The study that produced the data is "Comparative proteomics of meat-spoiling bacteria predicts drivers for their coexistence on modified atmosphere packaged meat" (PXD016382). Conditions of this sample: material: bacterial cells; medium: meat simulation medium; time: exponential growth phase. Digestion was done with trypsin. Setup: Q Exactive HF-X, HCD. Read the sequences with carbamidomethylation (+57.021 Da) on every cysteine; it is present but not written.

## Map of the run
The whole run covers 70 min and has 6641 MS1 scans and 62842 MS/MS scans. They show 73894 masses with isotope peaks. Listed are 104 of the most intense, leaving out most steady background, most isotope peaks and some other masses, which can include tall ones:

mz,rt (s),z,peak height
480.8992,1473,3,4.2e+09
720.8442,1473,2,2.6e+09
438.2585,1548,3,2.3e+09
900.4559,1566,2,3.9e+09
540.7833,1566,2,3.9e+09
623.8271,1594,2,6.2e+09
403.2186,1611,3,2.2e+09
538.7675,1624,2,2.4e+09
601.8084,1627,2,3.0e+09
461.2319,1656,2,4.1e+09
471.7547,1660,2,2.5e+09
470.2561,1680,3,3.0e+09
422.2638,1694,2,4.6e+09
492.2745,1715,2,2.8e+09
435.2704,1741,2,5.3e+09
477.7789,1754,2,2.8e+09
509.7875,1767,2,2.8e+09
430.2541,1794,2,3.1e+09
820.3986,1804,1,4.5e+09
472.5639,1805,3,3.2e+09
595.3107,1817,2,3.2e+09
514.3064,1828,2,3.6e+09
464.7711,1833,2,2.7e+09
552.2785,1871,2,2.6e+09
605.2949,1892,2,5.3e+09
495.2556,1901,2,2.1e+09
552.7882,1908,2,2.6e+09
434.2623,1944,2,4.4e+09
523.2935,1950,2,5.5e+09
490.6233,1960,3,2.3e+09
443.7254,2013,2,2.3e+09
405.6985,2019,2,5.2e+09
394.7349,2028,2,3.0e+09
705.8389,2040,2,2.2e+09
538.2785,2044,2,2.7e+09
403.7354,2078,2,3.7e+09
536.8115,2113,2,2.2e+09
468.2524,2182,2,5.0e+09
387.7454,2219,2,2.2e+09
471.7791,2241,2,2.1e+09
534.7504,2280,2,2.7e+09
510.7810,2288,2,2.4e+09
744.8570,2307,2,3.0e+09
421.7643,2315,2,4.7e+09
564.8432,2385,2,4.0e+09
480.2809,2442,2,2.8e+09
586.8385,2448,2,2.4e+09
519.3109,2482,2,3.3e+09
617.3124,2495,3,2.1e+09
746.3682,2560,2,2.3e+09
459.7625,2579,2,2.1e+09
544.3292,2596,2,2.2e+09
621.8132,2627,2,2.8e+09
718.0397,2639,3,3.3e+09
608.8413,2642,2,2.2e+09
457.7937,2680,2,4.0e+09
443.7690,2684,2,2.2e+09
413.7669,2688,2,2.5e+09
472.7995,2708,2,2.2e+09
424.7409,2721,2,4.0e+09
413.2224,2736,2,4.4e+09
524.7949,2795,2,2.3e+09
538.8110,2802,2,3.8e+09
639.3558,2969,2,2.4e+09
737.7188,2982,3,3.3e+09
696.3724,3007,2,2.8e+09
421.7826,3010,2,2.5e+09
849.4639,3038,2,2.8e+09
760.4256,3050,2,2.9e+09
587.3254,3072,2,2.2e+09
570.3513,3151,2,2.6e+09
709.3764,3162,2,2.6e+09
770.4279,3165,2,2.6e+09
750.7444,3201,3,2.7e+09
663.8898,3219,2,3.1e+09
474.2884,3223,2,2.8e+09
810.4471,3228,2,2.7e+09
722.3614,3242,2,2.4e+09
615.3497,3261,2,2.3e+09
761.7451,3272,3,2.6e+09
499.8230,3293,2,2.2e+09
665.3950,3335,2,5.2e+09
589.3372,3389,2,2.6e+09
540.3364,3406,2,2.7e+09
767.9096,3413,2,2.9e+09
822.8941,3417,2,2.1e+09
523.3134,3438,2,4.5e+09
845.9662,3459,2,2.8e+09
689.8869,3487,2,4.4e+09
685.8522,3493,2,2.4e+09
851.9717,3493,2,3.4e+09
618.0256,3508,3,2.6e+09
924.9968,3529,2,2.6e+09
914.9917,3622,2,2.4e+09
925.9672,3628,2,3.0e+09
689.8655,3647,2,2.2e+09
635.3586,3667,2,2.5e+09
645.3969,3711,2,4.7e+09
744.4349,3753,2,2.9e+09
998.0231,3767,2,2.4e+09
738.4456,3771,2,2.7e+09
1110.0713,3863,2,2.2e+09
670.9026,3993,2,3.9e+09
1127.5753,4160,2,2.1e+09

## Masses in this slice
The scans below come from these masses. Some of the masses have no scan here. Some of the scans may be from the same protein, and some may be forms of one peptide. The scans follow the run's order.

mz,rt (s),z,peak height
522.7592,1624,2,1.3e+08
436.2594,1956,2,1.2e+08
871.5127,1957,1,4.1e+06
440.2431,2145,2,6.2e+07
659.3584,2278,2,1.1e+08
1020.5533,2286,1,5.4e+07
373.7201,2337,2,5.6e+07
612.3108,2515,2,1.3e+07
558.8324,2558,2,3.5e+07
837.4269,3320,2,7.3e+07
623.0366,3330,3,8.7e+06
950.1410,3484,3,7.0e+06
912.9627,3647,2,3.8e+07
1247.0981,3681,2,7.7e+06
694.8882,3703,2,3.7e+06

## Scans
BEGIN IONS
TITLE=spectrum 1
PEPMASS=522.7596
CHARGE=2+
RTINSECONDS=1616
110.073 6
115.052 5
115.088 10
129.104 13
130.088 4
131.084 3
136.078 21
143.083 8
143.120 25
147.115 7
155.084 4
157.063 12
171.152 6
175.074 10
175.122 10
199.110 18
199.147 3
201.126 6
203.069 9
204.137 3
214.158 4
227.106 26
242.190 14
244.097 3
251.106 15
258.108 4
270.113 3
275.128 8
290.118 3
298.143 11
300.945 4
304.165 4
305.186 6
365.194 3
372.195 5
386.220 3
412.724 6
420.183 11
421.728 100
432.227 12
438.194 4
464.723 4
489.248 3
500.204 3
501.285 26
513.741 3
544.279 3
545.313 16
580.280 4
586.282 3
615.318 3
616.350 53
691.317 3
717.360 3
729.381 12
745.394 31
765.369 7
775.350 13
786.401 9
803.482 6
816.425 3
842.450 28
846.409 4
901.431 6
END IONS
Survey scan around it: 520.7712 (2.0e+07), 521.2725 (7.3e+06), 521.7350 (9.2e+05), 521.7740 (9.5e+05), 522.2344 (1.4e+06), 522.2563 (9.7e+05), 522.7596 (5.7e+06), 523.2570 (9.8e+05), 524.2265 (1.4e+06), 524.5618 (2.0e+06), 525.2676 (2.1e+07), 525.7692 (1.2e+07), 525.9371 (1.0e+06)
Best match: SDPEAIQER, 0.99
Matched peaks: y1 at 175.122; y2 at 304.165; y3 at 432.227; y4 at 545.313; y5 at 616.350; y6 at 745.394; y7 at 842.450; y7(2+) at 421.728; b2 at 203.069; b5 at 500.204; y7-H2O(2+) at 412.724; a2 at 175.074; int. PE-CO at 199.110; int. PE at 227.106; int. PEA at 298.143

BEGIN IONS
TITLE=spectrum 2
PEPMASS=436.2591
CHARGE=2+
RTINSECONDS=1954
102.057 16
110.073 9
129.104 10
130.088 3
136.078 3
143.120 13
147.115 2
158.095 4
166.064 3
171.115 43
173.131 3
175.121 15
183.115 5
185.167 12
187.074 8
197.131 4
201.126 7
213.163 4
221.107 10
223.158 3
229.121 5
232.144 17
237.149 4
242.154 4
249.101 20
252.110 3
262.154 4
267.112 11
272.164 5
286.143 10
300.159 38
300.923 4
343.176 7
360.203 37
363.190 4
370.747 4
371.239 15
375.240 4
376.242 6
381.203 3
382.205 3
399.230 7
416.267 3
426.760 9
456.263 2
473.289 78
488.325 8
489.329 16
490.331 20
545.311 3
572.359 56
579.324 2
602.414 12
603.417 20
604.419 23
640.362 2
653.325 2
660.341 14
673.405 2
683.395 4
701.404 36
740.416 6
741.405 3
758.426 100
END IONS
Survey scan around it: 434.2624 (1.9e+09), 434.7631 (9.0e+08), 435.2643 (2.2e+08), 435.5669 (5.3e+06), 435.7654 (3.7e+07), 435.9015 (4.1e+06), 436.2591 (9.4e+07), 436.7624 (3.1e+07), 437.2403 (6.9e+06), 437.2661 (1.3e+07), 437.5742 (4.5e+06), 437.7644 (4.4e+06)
Best match: LGEVIQGR, 0.99
Matched peaks: y1 at 175.121; y2 at 232.144; y3 at 360.203; y4 at 473.289; y4(2+) at 237.149; y5 at 572.359; y6 at 701.404; y7 at 758.426; b2 at 171.115; b3 at 300.159; b4 at 399.230; y1-NH3 at 158.095; y3-NH3 at 343.176; y4-NH3 at 456.263; y6-H2O at 683.395; y7-H2O at 740.416; y7-NH3 at 741.405; a2 at 143.120; a3 at 272.164; int. VI-CO at 185.167; int. GE at 187.074; int. EV-CO at 201.126; int. VI at 213.163; int. EV at 229.121; int. IQ at 242.154; int. GEV at 286.143; immonium E at 102.057

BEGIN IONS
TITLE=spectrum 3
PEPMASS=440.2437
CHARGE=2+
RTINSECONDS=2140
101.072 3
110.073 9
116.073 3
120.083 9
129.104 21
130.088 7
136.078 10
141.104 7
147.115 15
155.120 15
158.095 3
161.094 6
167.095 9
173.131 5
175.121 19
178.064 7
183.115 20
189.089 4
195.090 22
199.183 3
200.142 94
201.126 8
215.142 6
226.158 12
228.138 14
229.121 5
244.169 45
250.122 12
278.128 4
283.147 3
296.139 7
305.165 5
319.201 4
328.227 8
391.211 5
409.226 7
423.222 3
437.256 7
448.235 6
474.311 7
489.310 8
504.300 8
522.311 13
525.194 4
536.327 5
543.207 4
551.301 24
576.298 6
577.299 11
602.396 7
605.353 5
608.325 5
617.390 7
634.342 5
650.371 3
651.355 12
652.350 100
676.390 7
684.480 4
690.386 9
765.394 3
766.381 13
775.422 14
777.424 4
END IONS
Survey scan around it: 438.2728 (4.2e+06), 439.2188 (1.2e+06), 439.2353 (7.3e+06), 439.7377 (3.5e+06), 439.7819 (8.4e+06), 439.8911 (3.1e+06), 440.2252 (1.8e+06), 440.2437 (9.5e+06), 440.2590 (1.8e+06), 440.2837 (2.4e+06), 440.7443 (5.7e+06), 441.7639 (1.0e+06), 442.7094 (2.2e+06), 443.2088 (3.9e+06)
Best match: none found

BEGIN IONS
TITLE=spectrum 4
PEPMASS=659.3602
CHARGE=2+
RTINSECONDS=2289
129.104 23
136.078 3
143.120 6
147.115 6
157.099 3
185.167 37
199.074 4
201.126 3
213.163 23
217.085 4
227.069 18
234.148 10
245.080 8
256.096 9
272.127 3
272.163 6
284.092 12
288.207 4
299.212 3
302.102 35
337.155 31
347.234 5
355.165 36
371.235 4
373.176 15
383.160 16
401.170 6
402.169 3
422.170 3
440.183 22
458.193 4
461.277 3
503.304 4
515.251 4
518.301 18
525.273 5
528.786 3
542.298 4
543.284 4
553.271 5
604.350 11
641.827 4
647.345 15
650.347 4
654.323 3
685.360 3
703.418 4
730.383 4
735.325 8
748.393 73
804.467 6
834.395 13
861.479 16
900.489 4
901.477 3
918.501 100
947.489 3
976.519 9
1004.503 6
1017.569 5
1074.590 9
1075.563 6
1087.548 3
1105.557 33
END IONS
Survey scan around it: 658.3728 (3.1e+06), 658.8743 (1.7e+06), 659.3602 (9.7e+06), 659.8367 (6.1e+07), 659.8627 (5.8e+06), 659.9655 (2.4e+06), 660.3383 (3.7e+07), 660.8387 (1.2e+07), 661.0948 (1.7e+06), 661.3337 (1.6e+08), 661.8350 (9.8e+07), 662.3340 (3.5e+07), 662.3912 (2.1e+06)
Best match: IVTGIVTDENEK, 0.99
Matched peaks: y1 at 147.115; y6 at 735.325; y7 at 834.395; y8 at 947.489; y9 at 1004.503; y10 at 1105.557; b2 at 213.163; b4 at 371.235; y1-H2O at 129.104; y3-NH3 at 373.176; y10-H2O at 1087.548; a2 at 185.167; prec-H2O(2+) at 650.347; int. TGI at 272.163
Likely co-fragmented peptide: EDGVGITEGNLSK (2+, m/z 659.83): y2 at 234.148; b2 at 245.080; b3 at 302.102; y3 at 347.234; b4 at 401.170; b5 at 458.193; y4 at 461.277; y5 at 518.301; y6 at 647.345; y7 at 748.393; y8 at 861.479; y9 at 918.501; y10 at 1017.569; y11 at 1074.590

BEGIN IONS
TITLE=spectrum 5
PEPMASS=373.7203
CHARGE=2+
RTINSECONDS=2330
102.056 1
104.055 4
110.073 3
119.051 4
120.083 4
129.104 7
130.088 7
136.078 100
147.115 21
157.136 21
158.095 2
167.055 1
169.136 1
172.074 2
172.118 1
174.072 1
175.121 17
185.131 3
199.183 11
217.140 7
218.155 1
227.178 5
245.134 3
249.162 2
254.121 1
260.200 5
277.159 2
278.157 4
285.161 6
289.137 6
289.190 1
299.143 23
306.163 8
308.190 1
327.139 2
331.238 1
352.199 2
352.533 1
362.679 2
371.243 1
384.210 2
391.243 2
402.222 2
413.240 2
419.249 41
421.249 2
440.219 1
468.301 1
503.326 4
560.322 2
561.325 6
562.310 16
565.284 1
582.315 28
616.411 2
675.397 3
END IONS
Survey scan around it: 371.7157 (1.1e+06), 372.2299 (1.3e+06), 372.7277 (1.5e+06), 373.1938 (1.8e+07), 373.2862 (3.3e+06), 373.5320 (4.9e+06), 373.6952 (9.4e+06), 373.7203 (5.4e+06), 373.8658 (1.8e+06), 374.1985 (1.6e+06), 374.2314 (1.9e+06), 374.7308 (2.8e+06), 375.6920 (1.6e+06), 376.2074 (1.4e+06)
Best match: ALGNLMK, 0.98
Matched peaks: y1 at 147.115; y2 at 278.157; y3 at 391.243; y5 at 562.310; y6 at 675.397; b2 at 185.131; y1-H2O at 129.104; y1-NH3 at 130.088; b6-H2O at 582.315; a2 at 157.136; int. LGN at 285.161; immonium M at 104.055

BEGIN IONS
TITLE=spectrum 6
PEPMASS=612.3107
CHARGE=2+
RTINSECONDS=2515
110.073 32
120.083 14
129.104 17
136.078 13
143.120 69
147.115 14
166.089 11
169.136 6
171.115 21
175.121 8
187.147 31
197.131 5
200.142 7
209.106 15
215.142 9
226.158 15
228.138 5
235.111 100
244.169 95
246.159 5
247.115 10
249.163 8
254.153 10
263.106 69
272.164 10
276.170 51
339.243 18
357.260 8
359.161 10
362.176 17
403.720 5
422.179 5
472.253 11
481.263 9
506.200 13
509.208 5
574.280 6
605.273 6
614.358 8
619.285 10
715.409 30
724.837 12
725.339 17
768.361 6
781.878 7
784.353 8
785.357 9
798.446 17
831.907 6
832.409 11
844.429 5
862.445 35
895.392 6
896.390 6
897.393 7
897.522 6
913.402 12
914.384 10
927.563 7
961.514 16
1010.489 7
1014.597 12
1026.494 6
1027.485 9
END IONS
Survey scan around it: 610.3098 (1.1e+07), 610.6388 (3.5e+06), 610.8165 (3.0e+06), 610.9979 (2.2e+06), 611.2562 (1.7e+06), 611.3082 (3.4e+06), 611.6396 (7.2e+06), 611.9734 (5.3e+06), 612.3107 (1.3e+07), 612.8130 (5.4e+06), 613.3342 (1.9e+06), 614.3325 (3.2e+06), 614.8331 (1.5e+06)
Best match: DFVM[Oxidation]TQEIPK, 0.99
Matched peaks: y1 at 147.115; y2 at 244.169; y5 at 614.358; y6 at 715.409; y7 at 862.445; y8 at 961.514; y8(2+) at 481.263; b2 at 263.106; b3 at 362.176; b4 at 509.208; y1-H2O at 129.104; y2-H2O at 226.158; y3-H2O at 339.243; y7-CH4SO at 798.446; y7-H2O at 844.429; y8-CH4SO at 897.522; y8-H2O(2+) at 472.253; a2 at 235.111; int. VM[Oxidation] at 247.115; int. TQE at 359.161; int. M[Oxidation]TQE at 506.200; immonium F at 120.083

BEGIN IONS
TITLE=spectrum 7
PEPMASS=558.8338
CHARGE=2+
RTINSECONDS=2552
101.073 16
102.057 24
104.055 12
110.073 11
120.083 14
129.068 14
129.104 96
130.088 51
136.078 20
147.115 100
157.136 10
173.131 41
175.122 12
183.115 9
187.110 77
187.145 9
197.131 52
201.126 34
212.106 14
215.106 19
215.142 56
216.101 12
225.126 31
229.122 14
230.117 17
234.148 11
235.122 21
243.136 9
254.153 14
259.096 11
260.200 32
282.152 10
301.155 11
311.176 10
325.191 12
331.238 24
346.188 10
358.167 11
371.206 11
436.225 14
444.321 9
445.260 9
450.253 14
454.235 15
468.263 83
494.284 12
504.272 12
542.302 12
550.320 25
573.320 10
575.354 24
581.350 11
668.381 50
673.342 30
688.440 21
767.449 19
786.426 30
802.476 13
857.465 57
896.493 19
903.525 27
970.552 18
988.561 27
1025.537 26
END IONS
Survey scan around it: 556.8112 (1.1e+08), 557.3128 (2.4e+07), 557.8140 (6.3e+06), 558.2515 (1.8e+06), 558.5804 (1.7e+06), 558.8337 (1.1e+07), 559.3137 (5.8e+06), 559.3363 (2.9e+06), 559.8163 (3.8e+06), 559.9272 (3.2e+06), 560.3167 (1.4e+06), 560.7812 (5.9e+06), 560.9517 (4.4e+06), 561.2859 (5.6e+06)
Best match: KGDQLMIAIK, 0.99
Matched peaks: y1 at 147.115; y2 at 260.200; y3 at 331.238; y4 at 444.321; y9 at 988.561; b3 at 301.155; b5 at 542.302; b6 at 673.342; b7 at 786.426; b8 at 857.465; b9 at 970.552; y1-H2O at 129.104; y1-NH3 at 130.088; prec-NH3(2+) at 550.320; immonium Q at 101.073; immonium M at 104.055

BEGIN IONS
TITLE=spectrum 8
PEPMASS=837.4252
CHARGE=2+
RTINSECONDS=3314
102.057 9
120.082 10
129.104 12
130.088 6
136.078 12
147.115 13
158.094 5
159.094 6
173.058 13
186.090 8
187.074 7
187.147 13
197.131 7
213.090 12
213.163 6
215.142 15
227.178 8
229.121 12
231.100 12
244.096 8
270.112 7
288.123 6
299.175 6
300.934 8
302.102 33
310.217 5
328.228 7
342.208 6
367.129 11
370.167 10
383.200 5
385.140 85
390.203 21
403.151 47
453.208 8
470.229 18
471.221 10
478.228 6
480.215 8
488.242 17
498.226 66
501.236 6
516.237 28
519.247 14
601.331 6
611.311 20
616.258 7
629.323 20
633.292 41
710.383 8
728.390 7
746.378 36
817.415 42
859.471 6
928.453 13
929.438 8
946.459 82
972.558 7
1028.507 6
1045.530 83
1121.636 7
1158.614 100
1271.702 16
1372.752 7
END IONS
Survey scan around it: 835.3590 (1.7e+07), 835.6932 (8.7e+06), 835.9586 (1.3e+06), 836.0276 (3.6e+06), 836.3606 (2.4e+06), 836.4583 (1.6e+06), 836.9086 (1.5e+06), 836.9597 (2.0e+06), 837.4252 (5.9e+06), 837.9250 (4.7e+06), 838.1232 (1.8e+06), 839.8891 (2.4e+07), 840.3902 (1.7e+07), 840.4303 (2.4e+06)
Best match: DGETILVEALNENEK, 0.99
Matched peaks: y1 at 147.115; y3 at 390.203; y4 at 519.247; y5 at 633.292; y6 at 746.378; y7 at 817.415; y8 at 946.459; y9 at 1045.530; y10 at 1158.614; y11 at 1271.702; y12 at 1372.752; b2 at 173.058; b3 at 302.102; b4 at 403.151; b5 at 516.237; b6 at 629.323; b7 at 728.390; y1-H2O at 129.104; y1-NH3 at 130.088; y4-H2O at 501.236; y8-H2O at 928.453; y8-NH3 at 929.438; y9-NH3 at 1028.507; b4-H2O at 385.140; b5-H2O at 498.226; b6-H2O at 611.311; b7-H2O at 710.383; a5 at 488.242; a6 at 601.331; int. GE at 187.074; int. TI-CO at 187.147; int. TI-H2O at 197.131; int. ET-H2O at 213.090; int. LV at 213.163; int. TI at 215.142; int. IL at 227.178; int. VE at 229.121; int. ET at 231.100; int. NE at 244.096; int. GET-H2O at 270.112; int. GET at 288.123; int. ALN at 299.175; int. TIL-H2O at 310.217; int. TIL at 328.228; int. LVE at 342.208; immonium E at 102.057

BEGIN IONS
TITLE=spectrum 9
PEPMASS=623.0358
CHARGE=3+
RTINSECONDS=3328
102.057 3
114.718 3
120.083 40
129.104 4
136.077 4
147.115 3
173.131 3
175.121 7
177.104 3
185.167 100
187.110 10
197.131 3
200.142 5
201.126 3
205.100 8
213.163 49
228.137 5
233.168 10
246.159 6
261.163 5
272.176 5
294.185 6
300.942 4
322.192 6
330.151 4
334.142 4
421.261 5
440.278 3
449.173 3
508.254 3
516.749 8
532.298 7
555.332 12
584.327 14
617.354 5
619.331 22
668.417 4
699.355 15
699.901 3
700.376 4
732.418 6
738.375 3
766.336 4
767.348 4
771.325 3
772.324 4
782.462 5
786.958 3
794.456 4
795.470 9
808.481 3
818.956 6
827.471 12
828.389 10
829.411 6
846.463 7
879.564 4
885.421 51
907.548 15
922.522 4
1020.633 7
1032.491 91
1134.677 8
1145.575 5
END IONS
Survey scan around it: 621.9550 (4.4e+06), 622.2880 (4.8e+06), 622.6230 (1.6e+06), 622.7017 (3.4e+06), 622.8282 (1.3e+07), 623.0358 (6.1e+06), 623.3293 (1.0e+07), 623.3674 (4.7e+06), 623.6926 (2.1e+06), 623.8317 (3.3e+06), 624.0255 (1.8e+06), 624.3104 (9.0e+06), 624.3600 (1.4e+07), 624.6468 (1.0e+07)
Best match: VIGVRPDGLLNISLM[Oxidation]PR at M+1, 0.99
Matched peaks: y1 at 175.121; y2 at 272.176; y4 at 532.298; y5 at 619.331; y6 at 732.418; y7 at 846.463; y15(2+) at 827.471; b2 at 213.163; b8 at 794.456; b9 at 907.548; b10 at 1020.633; b11 at 1134.677; y5-CH4SO at 555.332; y6-CH4SO at 668.417; y7-CH4SO at 782.462; y15-CH4SO(2+) at 795.470; y15-NH3(2+) at 818.956; a2 at 185.167

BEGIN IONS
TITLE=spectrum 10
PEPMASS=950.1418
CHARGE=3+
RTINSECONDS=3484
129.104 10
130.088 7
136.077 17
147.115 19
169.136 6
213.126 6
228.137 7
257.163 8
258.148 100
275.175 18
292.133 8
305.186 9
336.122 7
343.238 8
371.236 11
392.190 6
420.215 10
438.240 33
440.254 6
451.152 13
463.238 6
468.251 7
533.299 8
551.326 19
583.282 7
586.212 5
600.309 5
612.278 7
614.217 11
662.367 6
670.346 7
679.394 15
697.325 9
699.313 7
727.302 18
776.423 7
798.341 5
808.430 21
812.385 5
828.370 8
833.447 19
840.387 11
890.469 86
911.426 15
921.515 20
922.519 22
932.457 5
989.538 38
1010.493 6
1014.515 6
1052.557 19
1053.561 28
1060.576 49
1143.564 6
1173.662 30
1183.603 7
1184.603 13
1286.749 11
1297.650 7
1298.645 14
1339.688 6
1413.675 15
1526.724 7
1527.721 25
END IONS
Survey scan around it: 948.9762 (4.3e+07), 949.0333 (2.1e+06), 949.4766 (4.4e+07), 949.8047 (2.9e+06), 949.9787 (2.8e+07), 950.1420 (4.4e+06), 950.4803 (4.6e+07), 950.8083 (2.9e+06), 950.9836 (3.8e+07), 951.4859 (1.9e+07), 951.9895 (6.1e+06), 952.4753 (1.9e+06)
Best match: LNKTETMNYQLGDPVEGFAYIAMNK at M+1, 0.90
Matched peaks: y1 at 147.115; y4 at 463.238; y9 at 1014.515; y10 at 1143.564; y12 at 1339.688; y12(2+) at 670.346; b2 at 228.137; b8 at 932.457; y1-H2O at 129.104; y1-NH3 at 130.088; b4-NH3 at 440.254; b18-H2O(2+) at 1010.493; immonium Y at 136.077

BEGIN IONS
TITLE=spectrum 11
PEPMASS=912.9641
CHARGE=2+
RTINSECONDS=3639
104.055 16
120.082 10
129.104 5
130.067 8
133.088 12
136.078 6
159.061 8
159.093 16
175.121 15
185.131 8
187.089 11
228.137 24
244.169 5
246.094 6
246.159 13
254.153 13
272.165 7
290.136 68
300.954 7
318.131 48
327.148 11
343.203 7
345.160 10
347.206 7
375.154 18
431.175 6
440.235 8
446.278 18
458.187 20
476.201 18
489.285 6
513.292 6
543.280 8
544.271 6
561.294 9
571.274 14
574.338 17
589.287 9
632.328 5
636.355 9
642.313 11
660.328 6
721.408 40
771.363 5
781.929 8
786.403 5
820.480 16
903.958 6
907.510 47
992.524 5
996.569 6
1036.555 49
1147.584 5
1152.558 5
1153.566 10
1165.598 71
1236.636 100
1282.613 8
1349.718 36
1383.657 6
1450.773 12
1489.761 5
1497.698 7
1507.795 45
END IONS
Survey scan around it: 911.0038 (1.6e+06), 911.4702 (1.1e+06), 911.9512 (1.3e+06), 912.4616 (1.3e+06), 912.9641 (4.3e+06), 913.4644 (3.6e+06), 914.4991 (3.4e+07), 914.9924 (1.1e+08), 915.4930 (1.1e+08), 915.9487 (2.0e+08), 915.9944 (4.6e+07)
Best match: MWGTLAEESVFQSIAR, 0.99
Matched peaks: y1 at 175.121; y2 at 246.159; y4 at 446.278; y5 at 574.338; y6 at 721.408; y7 at 820.480; y8 at 907.510; y9 at 1036.555; y10 at 1165.598; y11 at 1236.636; y12 at 1349.718; y13 at 1450.773; y14 at 1507.795; b2 at 318.131; b3 at 375.154; b4 at 476.201; b5 at 589.287; b6 at 660.328; y10-H2O at 1147.584; b4-H2O at 458.187; b5-H2O at 571.274; b6-H2O at 642.313; b7-H2O at 771.363; a2 at 290.136; a5 at 561.294; a6 at 632.328; prec-H2O(2+) at 903.958; int. LA at 185.131; int. GTL-H2O at 254.153; int. GTL at 272.165; int. WGT-H2O at 327.148; int. GTLA at 343.203; int. WGT at 345.160; immonium M at 104.055; immonium F at 120.082; immonium W at 159.093

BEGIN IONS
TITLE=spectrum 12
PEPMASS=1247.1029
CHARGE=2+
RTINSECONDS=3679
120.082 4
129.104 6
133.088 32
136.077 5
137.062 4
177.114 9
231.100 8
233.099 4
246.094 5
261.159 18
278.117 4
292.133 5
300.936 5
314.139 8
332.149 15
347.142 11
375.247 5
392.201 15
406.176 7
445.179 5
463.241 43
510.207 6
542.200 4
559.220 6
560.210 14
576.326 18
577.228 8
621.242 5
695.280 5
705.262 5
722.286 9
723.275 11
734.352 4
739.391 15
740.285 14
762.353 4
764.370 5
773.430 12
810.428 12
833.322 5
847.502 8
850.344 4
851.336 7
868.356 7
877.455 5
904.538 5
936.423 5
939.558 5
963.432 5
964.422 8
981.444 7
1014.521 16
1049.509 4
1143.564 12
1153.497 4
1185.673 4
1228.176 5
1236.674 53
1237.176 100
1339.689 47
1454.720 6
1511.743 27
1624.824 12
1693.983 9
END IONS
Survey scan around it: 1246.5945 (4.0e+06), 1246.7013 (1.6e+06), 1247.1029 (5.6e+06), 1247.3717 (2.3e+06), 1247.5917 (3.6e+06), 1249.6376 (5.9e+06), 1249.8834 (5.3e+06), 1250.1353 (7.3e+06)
Best match: TETMNYQLGDPVEGFAYIAMNK at M+1, 0.99
Matched peaks: y2 at 261.159; y3 at 392.201; y4 at 463.241; y5 at 576.326; y6 at 739.391; y7 at 810.428; y9 at 1014.521; y10 at 1143.564; y12 at 1339.689; y13 at 1454.720; y14 at 1511.743; y15 at 1624.824; b2 at 231.100; b3 at 332.149; b7 at 868.356; b8 at 981.444; b10 at 1153.497; y1-H2O at 129.104; b3-H2O at 314.139; b4-H2O at 445.179; b5-H2O at 559.220; b5-NH3 at 560.210; b6-H2O at 722.286; b6-NH3 at 723.275; b7-H2O at 850.344; b7-NH3 at 851.336; b8-H2O at 963.432; b8-NH3 at 964.422; int. TM at 233.099; int. MN at 246.094; int. NY at 278.117; int. YQ at 292.133; int. TMN at 347.142; int. NYQ at 406.176; int. TMNY at 510.207; immonium F at 120.082; immonium Y at 136.077

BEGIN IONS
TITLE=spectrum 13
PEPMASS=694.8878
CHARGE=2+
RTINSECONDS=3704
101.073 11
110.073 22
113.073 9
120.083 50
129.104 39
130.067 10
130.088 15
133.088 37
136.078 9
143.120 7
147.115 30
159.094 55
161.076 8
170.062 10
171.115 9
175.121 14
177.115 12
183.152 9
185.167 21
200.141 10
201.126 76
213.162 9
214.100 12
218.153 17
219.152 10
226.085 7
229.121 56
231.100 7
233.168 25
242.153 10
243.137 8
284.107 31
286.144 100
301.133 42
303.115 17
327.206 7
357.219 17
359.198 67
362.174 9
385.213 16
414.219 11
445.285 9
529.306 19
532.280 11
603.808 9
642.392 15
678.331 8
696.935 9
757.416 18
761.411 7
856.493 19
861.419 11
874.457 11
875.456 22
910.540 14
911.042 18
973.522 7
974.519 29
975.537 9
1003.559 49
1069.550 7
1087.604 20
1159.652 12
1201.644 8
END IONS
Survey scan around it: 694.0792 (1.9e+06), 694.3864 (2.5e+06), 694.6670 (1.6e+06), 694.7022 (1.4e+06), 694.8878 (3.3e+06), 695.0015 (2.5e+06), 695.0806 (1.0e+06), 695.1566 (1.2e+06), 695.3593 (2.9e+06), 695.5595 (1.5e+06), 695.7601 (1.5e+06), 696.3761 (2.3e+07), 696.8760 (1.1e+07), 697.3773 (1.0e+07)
Best match: DLGVFVDIGLPDK at M+1, 0.99
Matched peaks: y1 at 147.115; y3 at 359.198; y5 at 529.306; y6 at 642.392; y7 at 757.416; y8 at 856.493; y9 at 1003.559; y11 at 1159.652; b2 at 229.121; b3 at 286.144; b4 at 385.213; b5 at 532.280; y1-H2O at 129.104; y1-NH3 at 130.088; a2 at 201.126; a4 at 357.219; int. LG-CO at 143.120; int. LG at 171.115; int. FVD at 362.174; immonium F at 120.083

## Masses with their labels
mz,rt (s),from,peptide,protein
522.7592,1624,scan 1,SDPEAIQER,S1-like domain-containing RNA-binding protein (A0AAW9K9F3)
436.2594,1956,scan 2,LGEVIQGR,S1-like domain-containing RNA-binding protein (A0AAW9K9F3)
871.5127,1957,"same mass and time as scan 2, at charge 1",LGEVIQGR,S1-like domain-containing RNA-binding protein (A0AAW9K9F3)
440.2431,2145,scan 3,unlabelled,-
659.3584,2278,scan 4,IVTGIVTDENEK,S1-like domain-containing RNA-binding protein (A0AAW9K9F3)
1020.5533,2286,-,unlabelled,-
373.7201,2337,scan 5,ALGNLMK,S1-like domain-containing RNA-binding protein (A0AAW9K9F3)
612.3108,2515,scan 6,DFVM[Oxidation]TQEIPK,S1-like domain-containing RNA-binding protein (A0AAW9K9F3)
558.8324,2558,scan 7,KGDQLMIAIK,S1-like domain-containing RNA-binding protein (A0AAW9K9F3)
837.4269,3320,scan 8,DGETILVEALNENEK,S1-like domain-containing RNA-binding protein (A0AAW9K9F3)
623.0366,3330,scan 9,VIGVRPDGLLNISLM[Oxidation]PR at M+1,S1-like domain-containing RNA-binding protein (A0AAW9K9F3)
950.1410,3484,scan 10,LNKTETMNYQLGDPVEGFAYIAMNK at M+1,S1-like domain-containing RNA-binding protein (A0AAW9K9F3)
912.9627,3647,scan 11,MWGTLAEESVFQSIAR,S1-like domain-containing RNA-binding protein (A0AAW9K9F3)
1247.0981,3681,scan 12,TETMNYQLGDPVEGFAYIAMNK at M+1,S1-like domain-containing RNA-binding protein (A0AAW9K9F3)
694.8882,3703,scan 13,DLGVFVDIGLPDK at M+1,S1-like domain-containing RNA-binding protein (A0AAW9K9F3)

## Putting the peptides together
- Scans 1, 2, 4, 5, 6, 7, 8, 9, 10, 11, 12 and 13: 12 peptides of S1-like domain-containing RNA-binding protein (RAK27_17415, A0AAW9K9F3). These scans cover residues 8-19, 32-66, 83-95, 114-123, 130-145, 192-216, 246-254, 265-271 and 279-293 of its 293 residues.